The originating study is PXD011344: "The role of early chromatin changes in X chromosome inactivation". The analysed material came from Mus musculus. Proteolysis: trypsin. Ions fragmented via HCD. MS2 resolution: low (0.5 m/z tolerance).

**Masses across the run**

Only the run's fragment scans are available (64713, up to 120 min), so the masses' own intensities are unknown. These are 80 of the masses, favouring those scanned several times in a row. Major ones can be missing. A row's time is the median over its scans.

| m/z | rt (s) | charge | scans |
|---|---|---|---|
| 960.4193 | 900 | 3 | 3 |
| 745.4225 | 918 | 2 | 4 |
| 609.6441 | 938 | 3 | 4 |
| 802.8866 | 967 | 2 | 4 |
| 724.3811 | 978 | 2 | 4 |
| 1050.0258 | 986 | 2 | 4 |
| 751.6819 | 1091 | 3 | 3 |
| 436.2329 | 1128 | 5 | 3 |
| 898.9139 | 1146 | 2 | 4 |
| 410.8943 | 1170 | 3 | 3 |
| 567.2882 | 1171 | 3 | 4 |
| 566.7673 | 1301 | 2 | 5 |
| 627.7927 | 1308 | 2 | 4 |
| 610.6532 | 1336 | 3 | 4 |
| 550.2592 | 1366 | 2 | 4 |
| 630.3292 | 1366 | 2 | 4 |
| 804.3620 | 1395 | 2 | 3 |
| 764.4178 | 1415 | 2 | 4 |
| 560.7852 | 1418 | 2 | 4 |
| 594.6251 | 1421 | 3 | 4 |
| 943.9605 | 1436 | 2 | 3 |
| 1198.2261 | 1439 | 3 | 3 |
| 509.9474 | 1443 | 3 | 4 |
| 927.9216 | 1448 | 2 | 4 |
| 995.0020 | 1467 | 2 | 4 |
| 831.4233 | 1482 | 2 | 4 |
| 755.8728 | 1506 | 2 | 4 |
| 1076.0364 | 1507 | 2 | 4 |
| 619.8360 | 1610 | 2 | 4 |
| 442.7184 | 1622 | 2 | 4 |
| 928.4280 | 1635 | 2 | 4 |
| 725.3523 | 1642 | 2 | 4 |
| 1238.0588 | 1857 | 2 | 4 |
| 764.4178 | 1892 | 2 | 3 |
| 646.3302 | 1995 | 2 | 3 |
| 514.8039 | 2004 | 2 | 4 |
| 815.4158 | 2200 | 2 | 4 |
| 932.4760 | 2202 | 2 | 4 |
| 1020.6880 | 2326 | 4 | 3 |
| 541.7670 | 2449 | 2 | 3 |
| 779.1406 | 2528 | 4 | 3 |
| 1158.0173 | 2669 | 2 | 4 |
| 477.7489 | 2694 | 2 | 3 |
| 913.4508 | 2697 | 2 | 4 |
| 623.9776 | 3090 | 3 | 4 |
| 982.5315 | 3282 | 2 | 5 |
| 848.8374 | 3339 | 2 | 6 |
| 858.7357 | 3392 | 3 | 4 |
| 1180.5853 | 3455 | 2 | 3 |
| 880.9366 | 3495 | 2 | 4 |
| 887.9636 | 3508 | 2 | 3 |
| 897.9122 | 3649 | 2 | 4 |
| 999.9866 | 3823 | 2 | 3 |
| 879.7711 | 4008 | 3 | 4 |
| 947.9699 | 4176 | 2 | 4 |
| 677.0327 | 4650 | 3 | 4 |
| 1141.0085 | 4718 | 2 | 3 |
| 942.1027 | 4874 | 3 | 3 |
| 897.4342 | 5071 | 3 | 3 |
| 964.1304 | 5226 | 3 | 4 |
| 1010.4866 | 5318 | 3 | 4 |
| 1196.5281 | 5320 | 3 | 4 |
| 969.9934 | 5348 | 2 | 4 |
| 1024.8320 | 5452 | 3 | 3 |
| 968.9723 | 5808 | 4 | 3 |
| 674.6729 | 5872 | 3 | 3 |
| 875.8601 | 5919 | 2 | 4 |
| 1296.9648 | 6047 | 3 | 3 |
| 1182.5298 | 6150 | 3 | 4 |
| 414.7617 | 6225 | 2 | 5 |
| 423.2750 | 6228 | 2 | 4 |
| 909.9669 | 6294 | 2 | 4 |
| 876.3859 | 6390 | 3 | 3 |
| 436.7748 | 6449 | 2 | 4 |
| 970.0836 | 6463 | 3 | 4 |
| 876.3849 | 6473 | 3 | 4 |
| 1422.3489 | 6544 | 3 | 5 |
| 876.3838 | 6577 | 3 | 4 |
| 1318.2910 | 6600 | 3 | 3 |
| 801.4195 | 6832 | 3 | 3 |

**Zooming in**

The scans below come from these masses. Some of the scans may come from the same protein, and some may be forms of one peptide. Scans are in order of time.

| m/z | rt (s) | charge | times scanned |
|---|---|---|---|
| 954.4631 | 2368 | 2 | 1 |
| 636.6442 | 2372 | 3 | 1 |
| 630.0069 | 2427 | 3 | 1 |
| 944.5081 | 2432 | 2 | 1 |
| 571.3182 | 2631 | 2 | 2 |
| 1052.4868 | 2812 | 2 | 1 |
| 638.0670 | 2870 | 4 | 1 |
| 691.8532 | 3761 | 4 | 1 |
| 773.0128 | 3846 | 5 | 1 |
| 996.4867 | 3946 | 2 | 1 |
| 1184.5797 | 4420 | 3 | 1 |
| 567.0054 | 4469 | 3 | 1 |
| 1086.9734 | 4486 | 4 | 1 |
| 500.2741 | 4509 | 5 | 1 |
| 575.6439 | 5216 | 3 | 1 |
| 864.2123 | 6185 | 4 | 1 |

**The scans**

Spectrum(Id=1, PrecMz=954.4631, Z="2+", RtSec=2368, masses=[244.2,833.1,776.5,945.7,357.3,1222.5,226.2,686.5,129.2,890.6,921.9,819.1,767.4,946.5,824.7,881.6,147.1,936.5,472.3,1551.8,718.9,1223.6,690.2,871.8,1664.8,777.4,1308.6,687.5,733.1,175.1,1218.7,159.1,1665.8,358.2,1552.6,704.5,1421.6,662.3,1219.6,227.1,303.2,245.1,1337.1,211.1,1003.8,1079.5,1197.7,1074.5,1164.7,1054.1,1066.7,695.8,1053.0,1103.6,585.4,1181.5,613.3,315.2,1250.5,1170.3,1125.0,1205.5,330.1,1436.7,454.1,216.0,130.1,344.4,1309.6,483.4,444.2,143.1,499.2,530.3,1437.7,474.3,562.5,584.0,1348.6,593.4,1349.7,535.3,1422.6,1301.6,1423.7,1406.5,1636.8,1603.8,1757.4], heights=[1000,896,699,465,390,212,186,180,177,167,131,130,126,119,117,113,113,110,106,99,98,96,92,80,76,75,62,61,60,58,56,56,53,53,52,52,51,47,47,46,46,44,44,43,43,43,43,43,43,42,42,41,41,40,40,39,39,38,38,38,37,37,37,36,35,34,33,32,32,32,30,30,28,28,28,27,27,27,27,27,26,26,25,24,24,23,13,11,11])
Call: KDAEMDRNFDTLDLPK
Certainty: 99%
Annotated peaks: y2 or b2 (244.2) | y14(2+) or b14(2+) (833.1) | b13(2+) (776.5) | parent-18(2+) (945.7) | y3 (357.3) | b10 (1222.5) | b2-18 or y2-18 (226.2) | y6 (686.5) | y1-18 (129.2) | y15(2+) (890.6) | b13-18(2+) (767.4) | b15(2+) or y15-18(2+) (881.6) | y1 (147.1) | y4 (472.3) | b13 (1551.8) | b12(2+) (718.9) | b10 isotope (1223.6) | b6 (690.2) | y6 isotope (687.5) | y12(2+) (733.1) | y10 (1218.7) | y3 isotope (358.2) | b13 isotope (1552.6) | a6 (662.3) | y10 isotope (1219.6) | a9 (1079.5) | y5 (585.4) | b3 (315.2) | b10-17 (1205.5) | b12 (1436.7) | b4 (444.2) | b12 isotope (1437.7) | a14 (1636.8)

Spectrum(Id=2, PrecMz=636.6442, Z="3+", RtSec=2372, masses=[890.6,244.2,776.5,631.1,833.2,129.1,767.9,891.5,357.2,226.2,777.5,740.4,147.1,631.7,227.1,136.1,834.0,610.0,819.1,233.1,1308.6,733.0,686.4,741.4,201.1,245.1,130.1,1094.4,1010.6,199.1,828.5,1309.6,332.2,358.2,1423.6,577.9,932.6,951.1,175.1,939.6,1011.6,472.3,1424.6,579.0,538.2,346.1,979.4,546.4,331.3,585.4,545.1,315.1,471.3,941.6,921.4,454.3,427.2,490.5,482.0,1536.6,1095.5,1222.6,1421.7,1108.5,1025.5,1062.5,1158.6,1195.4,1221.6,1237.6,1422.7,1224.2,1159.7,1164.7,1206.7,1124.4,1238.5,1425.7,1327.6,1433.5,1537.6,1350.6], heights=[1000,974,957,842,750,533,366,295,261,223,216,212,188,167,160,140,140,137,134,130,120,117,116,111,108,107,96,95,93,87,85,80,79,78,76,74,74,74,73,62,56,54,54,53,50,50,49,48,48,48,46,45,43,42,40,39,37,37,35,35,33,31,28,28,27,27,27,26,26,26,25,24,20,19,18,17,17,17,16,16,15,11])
The same neutral mass as scan 1, at another charge and at about the same time. Shared peaks include that scan's b13(2+), y1, y3, y4, y5, y6, y12(2+) and y15(2+).
Call: KDAEMDRNFDTLDLPK
Certainty: 99%
Annotated peaks: y15(2+) (890.6) | y2 or b2 (244.2) | b13(2+) (776.5) | y14(2+) or b14(2+) (833.2) | y1-18 (129.1) | y3 (357.2) | y2-18 or b2-18 (226.2) | y1 (147.1) | y10(2+) (610.0) | y12(2+) (733.0) | y6 (686.4) | b7-18 (828.5) | y3 isotope (358.2) | y4 (472.3) | y5 (585.4) | b3 (315.1) | y4-18 (454.3) | b4-17 (427.2) | b10 (1222.6) | y9 (1062.5)

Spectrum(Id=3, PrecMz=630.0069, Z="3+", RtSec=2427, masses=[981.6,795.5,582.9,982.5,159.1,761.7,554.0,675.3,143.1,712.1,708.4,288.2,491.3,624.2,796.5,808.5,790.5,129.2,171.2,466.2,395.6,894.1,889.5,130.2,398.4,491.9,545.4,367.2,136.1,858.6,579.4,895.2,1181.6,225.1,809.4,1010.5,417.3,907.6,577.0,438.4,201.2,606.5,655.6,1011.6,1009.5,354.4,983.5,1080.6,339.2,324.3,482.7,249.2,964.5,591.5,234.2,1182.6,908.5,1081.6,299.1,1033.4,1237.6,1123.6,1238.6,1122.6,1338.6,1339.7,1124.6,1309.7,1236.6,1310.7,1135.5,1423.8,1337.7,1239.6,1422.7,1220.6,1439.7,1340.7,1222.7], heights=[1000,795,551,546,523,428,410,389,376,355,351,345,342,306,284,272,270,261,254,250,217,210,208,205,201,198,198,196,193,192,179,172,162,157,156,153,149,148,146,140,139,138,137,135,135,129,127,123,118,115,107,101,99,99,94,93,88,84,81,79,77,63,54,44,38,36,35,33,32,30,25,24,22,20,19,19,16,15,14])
Call: AASHVLQTVWSYKELR
Certainty: 99%
Annotated peaks: y7 (981.6) | y6 (795.5) | y7 isotope (982.5) | imm. W (159.1) | y12(2+) (761.7) | y13(3+) (554.0) | b2 (143.1) | y11(2+) (712.1) | y5 (708.4) | y2 (288.2) | y7(2+) or b13(3+) (491.3) | parent-18(3+) (624.2) | y6 isotope (796.5) | b8 (808.5) | b8-18 (790.5) | b5 (466.2) | b9-18 (889.5) | y6(2+) (398.4) | y4 (545.4) | b4 (367.2) | imm. Y (136.1) | b6 (579.4) | y9 (1181.6) | b8 isotope (809.4) | y3 (417.3) | b9 (907.6) | y15(3+) (606.5) | y10(2+) (655.6) | b7(2+) (354.4) | y8 (1080.6) | a4 (339.2) | y7-17 (964.5) | y9(2+) (591.5) | y9 isotope (1182.6) | b9 isotope (908.5) | y8 isotope (1081.6) | y10 (1309.7) | y10 isotope (1310.7) | y11 (1422.7)

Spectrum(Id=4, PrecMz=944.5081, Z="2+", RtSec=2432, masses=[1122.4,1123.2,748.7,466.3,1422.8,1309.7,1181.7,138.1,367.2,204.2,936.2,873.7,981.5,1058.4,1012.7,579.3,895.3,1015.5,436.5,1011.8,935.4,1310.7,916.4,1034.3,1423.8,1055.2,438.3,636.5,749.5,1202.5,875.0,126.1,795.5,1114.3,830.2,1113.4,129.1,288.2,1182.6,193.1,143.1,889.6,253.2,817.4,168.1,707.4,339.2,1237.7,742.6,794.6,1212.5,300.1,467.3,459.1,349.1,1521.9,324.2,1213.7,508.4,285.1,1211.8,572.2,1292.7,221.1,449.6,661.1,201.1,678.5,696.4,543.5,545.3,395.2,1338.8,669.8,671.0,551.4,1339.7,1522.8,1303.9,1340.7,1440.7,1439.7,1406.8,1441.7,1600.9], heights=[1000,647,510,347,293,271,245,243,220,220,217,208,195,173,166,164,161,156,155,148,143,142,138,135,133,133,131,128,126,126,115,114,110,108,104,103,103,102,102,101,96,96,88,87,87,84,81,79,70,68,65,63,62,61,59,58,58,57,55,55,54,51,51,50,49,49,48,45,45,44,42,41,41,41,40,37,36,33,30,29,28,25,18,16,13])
Same neutral mass as scan 3, at another charge and at about the same time. Recurring here: scan 3's b6, y2, y4, y6, y7, y9, y10 and y11.
Call: AASHVLQTVWSYKELR
Certainty: 99%
Annotated peaks: b5 (466.3) | y11 (1422.8) | y10 (1309.7) | y9 (1181.7) | b4 (367.2) | y14(2+) (873.7) | y7 (981.5) | b6 (579.3) | parent-18(2+) (935.4) | y10 isotope (1310.7) | y11 isotope (1423.8) | a5 (438.3) | b2-17 (126.1) | y6 (795.5) | y13(2+) (830.2) | y2 (288.2) | y9 isotope (1182.6) | b2 (143.1) | b9-18 (889.6) | b7 (707.4) | a4 (339.2) | b5 isotope (467.3) | b4-18 (349.1) | y12 (1521.9) | y10-17 (1292.7) | y4 (545.3) | a6 (551.4) | y12 isotope (1522.8) | b14 (1600.9)

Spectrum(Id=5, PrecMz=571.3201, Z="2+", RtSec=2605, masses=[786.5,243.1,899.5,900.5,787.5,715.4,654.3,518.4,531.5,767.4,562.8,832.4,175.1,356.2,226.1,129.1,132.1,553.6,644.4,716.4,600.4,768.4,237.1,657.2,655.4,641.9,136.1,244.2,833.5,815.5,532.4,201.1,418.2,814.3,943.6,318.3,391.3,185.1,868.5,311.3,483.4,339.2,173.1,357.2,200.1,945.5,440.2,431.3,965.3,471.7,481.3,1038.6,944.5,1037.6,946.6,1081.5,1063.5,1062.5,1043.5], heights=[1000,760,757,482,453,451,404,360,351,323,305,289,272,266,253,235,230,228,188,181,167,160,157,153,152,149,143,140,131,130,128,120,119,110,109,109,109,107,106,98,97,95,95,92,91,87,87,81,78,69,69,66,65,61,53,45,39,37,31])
Call: NQIAAILQDR
Certainty: 99%
Annotated peaks: y7 (786.5) | b2 (243.1) | y8 (899.5) | y8 isotope (900.5) | y7 isotope (787.5) | y6 (715.4) | y4 (531.5) | y1 (175.1) | b3 (356.2) | b2-17 (226.1) | y5 (644.4) | y6 isotope (716.4) | y4 isotope (532.4) | y3 (418.2) | b3-17 (339.2) | b3 isotope (357.2) | b5-17 (481.3)

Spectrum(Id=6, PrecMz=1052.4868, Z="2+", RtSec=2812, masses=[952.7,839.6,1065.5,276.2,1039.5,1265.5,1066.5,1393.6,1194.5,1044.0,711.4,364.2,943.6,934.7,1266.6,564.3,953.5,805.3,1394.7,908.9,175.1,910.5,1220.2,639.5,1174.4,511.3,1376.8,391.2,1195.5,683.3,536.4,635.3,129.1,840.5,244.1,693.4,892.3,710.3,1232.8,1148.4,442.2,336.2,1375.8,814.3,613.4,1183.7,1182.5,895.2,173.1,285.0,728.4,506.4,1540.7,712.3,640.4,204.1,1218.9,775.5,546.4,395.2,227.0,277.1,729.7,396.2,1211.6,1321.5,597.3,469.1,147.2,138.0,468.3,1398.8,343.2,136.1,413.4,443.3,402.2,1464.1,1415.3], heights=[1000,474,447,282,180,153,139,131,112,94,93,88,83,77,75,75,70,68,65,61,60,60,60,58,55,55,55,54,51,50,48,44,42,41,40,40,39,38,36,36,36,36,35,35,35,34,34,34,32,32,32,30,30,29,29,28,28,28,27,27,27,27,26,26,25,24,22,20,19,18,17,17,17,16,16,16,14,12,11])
Call: SLPEHFQAEPYGLEDDTR
Certainty: 99%
Annotated peaks: y16(2+) (952.7) | y14(2+) (839.6) | y9 (1065.5) | y2 (276.2) | b9 (1039.5) | y11 (1265.5) | y9 isotope (1066.5) | y12 (1393.6) | y10 (1194.5) | b6 (711.4) | y16-18(2+) (943.6) | y11 isotope (1266.6) | b5 (564.3) | y7 (805.3) | y12 isotope (1394.7) | y1 (175.1) | b8 (910.5) | y3 (391.2) | y10 isotope (1195.5) | a6 (683.3) | a5 (536.4) | y5 (635.3) | b6-18 (693.4) | b8-18 (892.3) | a2 (173.1) | y4 (506.4) | y13 (1540.7) | b6 isotope (712.3) | b5-18 (546.4) | imm. Y (136.1)

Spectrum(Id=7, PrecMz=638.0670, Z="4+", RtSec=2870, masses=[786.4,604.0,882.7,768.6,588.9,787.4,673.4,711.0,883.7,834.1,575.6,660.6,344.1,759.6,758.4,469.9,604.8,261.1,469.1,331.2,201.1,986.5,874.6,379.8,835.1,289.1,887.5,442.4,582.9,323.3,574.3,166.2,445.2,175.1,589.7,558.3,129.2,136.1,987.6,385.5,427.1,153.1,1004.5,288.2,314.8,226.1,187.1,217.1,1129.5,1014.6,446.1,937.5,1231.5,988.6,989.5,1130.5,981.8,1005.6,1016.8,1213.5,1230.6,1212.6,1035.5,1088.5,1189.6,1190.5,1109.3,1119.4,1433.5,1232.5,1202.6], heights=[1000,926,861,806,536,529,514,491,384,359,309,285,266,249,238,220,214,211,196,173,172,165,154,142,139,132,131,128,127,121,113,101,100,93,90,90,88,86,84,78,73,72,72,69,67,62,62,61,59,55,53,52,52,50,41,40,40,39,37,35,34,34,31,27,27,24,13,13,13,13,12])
Call: SNTRDVIPMDTLGPDGYATVDRR
Certainty: 99%
Annotated peaks: b7 (786.4) | y11(2+) (604.0) | y16(2+) (882.7) | y14(2+) (768.6) | y16(3+) (588.9) | b7 isotope (787.4) | b6 (673.4) | y13(2+) (711.0) | y15(2+) (834.1) | y10(2+) (575.6) | y12(2+) (660.6) | y14-18(2+) (759.6) | a7 (758.4) | y2 (331.2) | a9 (986.5) | b8(2+) (442.4) | b5 (574.3) | y2(2+) (166.2) | y1 (175.1) | imm. Y (136.1) | b10 (1129.5) | b9 (1014.6) | y8 (937.5) | y22(2+) (1231.5) | b10 isotope (1130.5) | b11-17 (1213.5) | b11 (1230.6) | b11-18 (1212.6) | y9-17 (1035.5) | y11-17 (1189.6) | y11-17 isotope (1190.5)

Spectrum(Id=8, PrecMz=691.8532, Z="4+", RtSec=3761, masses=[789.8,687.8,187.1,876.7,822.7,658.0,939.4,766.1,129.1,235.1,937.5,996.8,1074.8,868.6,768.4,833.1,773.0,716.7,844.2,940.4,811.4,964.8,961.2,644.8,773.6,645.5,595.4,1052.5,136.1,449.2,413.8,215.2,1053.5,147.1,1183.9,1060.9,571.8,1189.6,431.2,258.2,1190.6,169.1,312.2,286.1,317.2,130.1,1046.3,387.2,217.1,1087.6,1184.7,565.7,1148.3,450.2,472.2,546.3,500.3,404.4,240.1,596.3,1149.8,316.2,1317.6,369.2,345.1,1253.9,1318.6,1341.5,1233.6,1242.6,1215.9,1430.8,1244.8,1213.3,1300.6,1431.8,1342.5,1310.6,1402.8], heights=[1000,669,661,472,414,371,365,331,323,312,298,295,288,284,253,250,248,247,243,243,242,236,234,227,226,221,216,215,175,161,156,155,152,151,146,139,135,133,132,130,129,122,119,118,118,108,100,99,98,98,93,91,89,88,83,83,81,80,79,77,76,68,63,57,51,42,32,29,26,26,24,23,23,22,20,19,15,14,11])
Call: HPVDPVKANAAAYLQHLCFENEGIK
Certainty: 99%
Annotated peaks: y24(3+) (876.7) | y8 (939.4) | y1-18 (129.1) | b2 (235.1) | y18(2+) (996.8) | y15(2+) (868.6) | y14(2+) (833.1) | y21(3+) (773.0) | y23(3+) or b8 (844.2) | y8 isotope (940.4) | b18(2+) (964.8) | y17(2+) (961.2) | b7 (773.6) | b6 (645.5) | y10(2+) (595.4) | y9 (1052.5) | imm. Y (136.1) | b4 (449.2) | y9 isotope (1053.5) | y1 (147.1) | y19(2+) (1060.9) | b16(3+) (571.8) | y10 (1189.6) | b4-18 (431.2) | y3 (317.2) | b7(2+) (387.2) | b2-18 (217.1) | b5 (546.3) | y21-18(2+) (1149.8) | b3-18 (316.2) | y11 (1317.6) | y6(2+) (345.1) | y11 isotope (1318.6)

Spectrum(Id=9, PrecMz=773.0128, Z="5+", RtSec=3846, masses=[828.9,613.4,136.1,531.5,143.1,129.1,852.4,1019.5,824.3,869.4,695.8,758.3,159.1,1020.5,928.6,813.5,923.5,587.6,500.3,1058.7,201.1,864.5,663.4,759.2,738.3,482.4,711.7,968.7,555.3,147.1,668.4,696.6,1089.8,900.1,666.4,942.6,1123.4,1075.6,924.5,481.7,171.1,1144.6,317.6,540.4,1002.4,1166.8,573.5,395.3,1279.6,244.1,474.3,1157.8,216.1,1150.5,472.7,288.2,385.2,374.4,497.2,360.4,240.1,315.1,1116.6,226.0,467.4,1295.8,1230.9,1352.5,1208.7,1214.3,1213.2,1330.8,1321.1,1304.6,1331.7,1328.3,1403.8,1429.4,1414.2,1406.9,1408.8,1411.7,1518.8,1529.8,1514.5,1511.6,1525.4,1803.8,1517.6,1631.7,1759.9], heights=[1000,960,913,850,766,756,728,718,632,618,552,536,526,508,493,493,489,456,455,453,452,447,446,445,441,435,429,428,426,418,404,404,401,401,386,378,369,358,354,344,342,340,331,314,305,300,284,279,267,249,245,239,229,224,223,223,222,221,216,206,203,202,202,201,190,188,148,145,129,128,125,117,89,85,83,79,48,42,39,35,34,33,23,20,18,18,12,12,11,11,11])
Call: RVGLAHISQVISEVDGNRVTLSQENTQDSLPLQQK with an M+1 precursor
Certainty: 90%
Annotated peaks: y5 (613.4) | b10(2+) (531.5) | y22(3+) (824.3) | y18(3+) or b13(2+) (695.8) | y8 (928.6) | y7 (813.5) | b20(3+) (711.7) | y1 (147.1) | b21(2+) (1123.4) | b22(2+) (1166.8) | y3-18 (385.2) | b7(2+) (374.4) | b5 (497.2) | b23(2+) (1230.9) | b25(2+) (1352.5)

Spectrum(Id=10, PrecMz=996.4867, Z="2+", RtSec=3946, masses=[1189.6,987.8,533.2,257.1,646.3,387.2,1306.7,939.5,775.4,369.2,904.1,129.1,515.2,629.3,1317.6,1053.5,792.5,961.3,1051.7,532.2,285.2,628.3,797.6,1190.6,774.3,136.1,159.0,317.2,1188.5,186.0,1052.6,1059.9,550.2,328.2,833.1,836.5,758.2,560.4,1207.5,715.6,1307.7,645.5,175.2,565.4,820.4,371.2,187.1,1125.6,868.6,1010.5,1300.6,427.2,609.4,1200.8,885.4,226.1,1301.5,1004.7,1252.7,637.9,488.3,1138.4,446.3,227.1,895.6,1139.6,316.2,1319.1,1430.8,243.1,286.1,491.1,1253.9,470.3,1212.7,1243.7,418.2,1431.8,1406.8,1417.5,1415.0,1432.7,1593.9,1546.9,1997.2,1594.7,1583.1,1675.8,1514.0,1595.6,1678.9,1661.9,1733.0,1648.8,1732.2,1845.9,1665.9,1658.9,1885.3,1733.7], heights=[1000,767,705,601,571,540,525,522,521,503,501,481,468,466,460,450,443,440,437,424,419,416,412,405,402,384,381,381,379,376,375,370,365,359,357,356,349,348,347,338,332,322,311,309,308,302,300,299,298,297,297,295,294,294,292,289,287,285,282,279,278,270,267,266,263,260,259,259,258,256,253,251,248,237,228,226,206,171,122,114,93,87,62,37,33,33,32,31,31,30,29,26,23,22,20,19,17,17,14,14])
Against scan 8, this peptide measures about 772.42 Da lighter. The peaks in common include scan 8's y3, y8, y10, y11, y14(2+), y15(2+) and y17(2+).
Call: ANAAAYLQHLCFENEGIK
Certainty: 99%
Annotated peaks: y10 (1189.6) | parent-18(2+) (987.8) | b3 (257.1) | y8 (939.5) | a8 (775.4) | y16(2+) (904.1) | y1-18 (129.1) | y11 (1317.6) | b10 (1053.5) | y17(2+) (961.3) | y13(2+) (797.6) | y10 isotope (1190.6) | imm. Y (136.1) | y3 (317.2) | b2 (186.0) | b4 (328.2) | y14(2+) (833.1) | y7 (836.5) | y5 (560.4) | a5 (371.2) | y15(2+) (868.6) | y11-17 (1300.6) | y11-17 isotope (1301.5) | y4 (446.3) | y12 (1430.8) | y2-17 (243.1) | y12 isotope (1431.8) | b13 (1432.7) | y13 (1593.9) | y13 isotope (1594.7) | b15 (1675.8) | b17 (1845.9) | b15-17 (1658.9)

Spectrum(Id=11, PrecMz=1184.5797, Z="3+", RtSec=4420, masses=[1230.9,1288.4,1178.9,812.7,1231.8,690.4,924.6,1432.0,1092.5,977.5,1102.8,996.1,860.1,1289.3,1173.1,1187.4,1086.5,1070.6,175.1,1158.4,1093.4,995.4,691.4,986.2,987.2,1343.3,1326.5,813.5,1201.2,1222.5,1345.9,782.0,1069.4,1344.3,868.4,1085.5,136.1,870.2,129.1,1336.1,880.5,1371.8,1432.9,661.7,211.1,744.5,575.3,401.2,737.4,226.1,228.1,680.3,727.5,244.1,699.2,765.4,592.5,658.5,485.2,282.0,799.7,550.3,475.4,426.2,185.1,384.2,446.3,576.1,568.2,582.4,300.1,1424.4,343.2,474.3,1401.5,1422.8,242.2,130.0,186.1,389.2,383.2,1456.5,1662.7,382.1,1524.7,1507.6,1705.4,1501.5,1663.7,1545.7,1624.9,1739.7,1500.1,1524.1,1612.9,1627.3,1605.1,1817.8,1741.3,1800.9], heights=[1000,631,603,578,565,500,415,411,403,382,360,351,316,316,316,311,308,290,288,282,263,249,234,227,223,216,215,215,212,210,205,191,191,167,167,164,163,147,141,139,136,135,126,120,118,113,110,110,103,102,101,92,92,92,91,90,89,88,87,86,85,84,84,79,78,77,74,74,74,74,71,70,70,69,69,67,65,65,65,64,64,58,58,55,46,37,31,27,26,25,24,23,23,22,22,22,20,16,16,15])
Call: ARAFEDTADDAGELIEERPPFPAATAPLAQPER
Certainty: 99%
Annotated peaks: y23(2+) (1230.9) | y24(2+) (1288.4) | parent-18(3+) (1178.9) | b6 (690.4) | y17(2+) (924.6) | y27(2+) (1432.0) | b10 or b20(2+) (1092.5) | b9 (977.5) | y16(2+) (860.1) | y1 (175.1) | b18(2+) (995.4) | b6 isotope (691.4) | y25(2+) (1345.9) | y15(2+) (782.0) | y30(3+) (1085.5) | b25(2+) (1336.1) | b26(2+) (1371.8) | b2-17 (211.1) | b5 (575.3) | y3 (401.2) | b2 (228.1) | b3-17 (282.0) | y3-17 (384.2) | b4 (446.3) | y27-18(2+) (1422.8) | y3-18 (383.2) | y31(2+) (1662.7) | b31(2+) (1624.9) | y30(2+) (1627.3)

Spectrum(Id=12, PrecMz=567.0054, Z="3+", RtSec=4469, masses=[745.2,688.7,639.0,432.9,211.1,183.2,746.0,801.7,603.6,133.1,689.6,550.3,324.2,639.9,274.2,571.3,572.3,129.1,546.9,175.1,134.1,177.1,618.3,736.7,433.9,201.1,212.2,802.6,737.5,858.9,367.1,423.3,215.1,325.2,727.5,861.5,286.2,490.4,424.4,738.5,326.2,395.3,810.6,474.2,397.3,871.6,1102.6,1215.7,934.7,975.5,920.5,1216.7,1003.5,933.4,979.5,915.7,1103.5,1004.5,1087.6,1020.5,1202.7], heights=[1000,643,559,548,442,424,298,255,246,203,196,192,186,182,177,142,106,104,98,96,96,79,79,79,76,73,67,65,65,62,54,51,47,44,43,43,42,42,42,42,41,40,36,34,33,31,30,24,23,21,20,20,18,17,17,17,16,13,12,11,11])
Call: PLLVALLDHPRAEVR
Certainty: 99%
Annotated peaks: y13(2+) (745.2) | y12(2+) (688.7) | y11(2+) (639.0) | y7(2+) (432.9) | b2 (211.1) | a2 (183.2) | y14(2+) (801.7) | y10(2+) (603.6) | b3 (324.2) | y2 (274.2) | y9(2+) (546.9) | y1 (175.1) | b4 (423.3) | y6 (727.5) | y8(2+) (490.4) | a4 (395.3) | y4 (474.2) | y8 (979.5)

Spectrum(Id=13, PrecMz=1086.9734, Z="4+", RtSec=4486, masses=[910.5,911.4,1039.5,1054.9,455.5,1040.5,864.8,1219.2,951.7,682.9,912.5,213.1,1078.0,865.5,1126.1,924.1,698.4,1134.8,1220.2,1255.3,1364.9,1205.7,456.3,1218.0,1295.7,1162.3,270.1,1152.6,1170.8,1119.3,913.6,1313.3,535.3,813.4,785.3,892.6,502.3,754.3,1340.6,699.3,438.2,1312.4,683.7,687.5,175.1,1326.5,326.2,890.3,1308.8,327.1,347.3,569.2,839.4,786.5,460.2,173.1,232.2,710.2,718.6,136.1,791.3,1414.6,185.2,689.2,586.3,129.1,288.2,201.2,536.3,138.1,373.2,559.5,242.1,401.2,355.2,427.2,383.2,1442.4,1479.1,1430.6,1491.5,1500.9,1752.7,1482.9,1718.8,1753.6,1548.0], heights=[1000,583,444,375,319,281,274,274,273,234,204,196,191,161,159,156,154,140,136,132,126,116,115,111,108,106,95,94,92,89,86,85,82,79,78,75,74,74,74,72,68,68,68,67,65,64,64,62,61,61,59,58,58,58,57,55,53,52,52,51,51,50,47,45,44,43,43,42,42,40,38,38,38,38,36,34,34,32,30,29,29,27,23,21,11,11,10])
Call: S(+79.97)LPEHFQAEPYGLEDDTRSLAADDEGGPDLEPDYSTATR
Certainty: 25%
Other contenders: SLPEHFQAEPYGLEDDTRS(+79.97)LAADDEGGPDLEPDYSTATR 20%; SLPEHFQAEPYGLEDDT(+79.97)RSLAADDEGGPDLEPDYSTATR 10%; SLPEHFQAEPY(+79.97)GLEDDTRSLAADDEGGPDLEPDYSTATR 5%
Annotated peaks (first sequence): y8 (910.5) | y8 isotope (911.4) | y9 (1039.5) | y9 isotope (1040.5) | y23(2+) or b21(2+) (1219.2) | y12(2+) (682.9) | b19-98(2+) (1078.0) | b25-98(3+) (924.1) | y6 (698.4) | b20-98(2+) (1134.8) | y12 (1364.9) | b22-98(2+) (1205.7) | y10 (1152.6) | b9 or y31(3+) (1119.3) | y5 (535.3) | y6 isotope (699.3) | b23(2+) (1312.4) | y1 (175.1) | b7(2+) (460.2) | imm. Y (136.1) | b6 (791.3) | b27-98(2+) (1442.4)

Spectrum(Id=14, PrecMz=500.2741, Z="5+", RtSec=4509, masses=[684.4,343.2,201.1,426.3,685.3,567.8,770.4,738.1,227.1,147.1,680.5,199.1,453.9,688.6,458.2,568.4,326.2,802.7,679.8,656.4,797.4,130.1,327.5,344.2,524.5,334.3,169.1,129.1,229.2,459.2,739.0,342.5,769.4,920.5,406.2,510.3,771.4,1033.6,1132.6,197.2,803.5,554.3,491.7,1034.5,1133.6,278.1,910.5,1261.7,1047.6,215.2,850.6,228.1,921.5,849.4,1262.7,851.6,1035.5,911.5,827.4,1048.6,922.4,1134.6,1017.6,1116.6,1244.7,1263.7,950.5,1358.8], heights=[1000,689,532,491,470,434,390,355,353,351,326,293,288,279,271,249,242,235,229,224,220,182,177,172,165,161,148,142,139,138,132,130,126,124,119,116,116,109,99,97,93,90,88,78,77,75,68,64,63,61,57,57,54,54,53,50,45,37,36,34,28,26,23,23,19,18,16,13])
Call: WRDPELPEVLAMLRHPVDPVK
Certainty: 99%
Annotated peaks: b5 (684.4) | y3 or b2 (343.2) | b5 isotope (685.3) | y15(3+) (567.8) | y13(2+) (738.1) | y1 (147.1) | y12(2+) (688.6) | y4 or b3 (458.2) | b2-17 or y3-17 (326.2) | y14(2+) (802.7) | a5 (656.4) | b6 (797.4) | y1-17 (130.1) | y1-18 (129.1) | a6 (769.4) | b4(2+) (278.1) | y11-18 (1244.7)

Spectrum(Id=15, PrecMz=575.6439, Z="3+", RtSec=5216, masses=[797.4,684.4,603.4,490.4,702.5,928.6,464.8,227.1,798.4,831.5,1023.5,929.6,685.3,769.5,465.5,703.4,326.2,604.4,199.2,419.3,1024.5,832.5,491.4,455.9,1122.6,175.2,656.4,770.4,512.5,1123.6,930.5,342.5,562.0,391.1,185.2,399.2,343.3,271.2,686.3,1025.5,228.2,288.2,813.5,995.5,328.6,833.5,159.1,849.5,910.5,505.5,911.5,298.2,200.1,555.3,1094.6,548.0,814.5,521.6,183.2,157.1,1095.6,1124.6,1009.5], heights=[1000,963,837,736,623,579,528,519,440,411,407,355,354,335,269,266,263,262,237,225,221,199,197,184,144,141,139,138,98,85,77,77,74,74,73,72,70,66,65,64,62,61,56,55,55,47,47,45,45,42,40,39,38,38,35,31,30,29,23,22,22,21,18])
Call: WRDPELPEVLAMLR
Certainty: 99%
Annotated peaks: b6 (797.4) | b5 (684.4) | y5 (603.4) | y4 (490.4) | y6 (702.5) | y8 (928.6) | y8(2+) (464.8) | b6 isotope (798.4) | y7 (831.5) | b8 (1023.5) | y8 isotope (929.6) | b5 isotope (685.3) | a6 or y13(2+) (769.5) | y6 isotope (703.4) | b2-17 (326.2) | y5 isotope (604.4) | y3 (419.3) | b8 isotope (1024.5) | y7 isotope (832.5) | y4 isotope (491.4) | y8-18(2+) (455.9) | b9 (1122.6) | y1 (175.2) | a5 (656.4) | b8(2+) or y9-18(2+) (512.5) | b9 isotope (1123.6) | b9(2+) (562.0) | b6(2+) (399.2) | b2 (343.3) | y2-17 (271.2) | y2 (288.2) | y7-18 (813.5) | y8-18 (910.5) | b4 (555.3) | y9(2+) (521.6) | y1-18 (157.1)

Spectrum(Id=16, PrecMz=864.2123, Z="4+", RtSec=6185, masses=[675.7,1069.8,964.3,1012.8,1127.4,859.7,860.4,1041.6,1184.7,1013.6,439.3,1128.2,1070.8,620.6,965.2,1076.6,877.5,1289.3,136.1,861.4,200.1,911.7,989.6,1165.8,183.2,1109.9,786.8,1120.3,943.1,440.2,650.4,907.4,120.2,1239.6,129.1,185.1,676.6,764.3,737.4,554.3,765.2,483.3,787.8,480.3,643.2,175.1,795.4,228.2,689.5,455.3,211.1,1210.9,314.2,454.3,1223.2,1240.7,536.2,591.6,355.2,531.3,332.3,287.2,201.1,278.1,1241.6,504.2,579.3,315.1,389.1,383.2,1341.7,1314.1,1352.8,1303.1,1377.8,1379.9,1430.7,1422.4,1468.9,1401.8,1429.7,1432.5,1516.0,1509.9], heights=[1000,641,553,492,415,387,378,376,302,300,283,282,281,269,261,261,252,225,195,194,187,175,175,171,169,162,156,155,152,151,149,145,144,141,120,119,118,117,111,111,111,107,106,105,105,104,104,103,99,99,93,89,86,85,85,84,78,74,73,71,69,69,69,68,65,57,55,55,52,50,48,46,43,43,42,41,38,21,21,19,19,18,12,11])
Call: not identified

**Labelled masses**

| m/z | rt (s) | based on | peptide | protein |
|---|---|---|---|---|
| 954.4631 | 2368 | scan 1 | KDAEMDRNFDTLDLPK | Arvcf |
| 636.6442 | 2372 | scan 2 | KDAEMDRNFDTLDLPK | Arvcf |
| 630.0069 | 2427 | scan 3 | AASHVLQTVWSYKELR | Arvcf |
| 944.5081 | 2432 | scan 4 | AASHVLQTVWSYKELR | Arvcf |
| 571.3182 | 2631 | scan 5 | NQIAAILQDR | Cdc6 |
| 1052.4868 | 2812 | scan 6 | SLPEHFQAEPYGLEDDTR | Arvcf |
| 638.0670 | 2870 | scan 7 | SNTRDVIPMDTLGPDGYATVDRR | Arvcf |
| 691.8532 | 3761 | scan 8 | HPVDPVKANAAAYLQHLCFENEGIK | Arvcf |
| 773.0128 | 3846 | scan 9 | RVGLAHISQVISEVDGNRVTLSQENTQDSLPLQQK with an M+1 precursor | Cdc6 |
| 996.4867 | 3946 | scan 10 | ANAAAYLQHLCFENEGIK | Arvcf |
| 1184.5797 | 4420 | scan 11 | ARAFEDTADDAGELIEERPPFPAATAPLAQPER | Arvcf |
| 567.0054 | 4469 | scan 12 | PLLVALLDHPRAEVR | Arvcf |
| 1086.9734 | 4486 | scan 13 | S(+79.97)LPEHFQAEPYGLEDDTRSLAADDEGGPDLEPDYSTATR (only a guess) | Arvcf, if the peptide is right |
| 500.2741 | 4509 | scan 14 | WRDPELPEVLAMLRHPVDPVK | Arvcf |
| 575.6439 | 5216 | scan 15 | WRDPELPEVLAMLR | Arvcf |
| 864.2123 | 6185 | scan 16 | unassigned | - |

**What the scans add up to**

- Scans 1, 2, 3, 4, 6, 7, 8, 10, 11, 12, 14 and 15: 10 peptides of Splicing regulator ARVCF (Arvcf, P98203). These scans cover residues 251-268, 300-332, 357-395, 405-419, 633-648, 822-837 and 885-907 of its 962 residues. Scan 13 may belong here too.
- Scans 5 and 9: 2 peptides of Cell division control protein 6 homolog (Cdc6, O89033). These scans cover residues 351-360 and 430-464 of its 562 residues.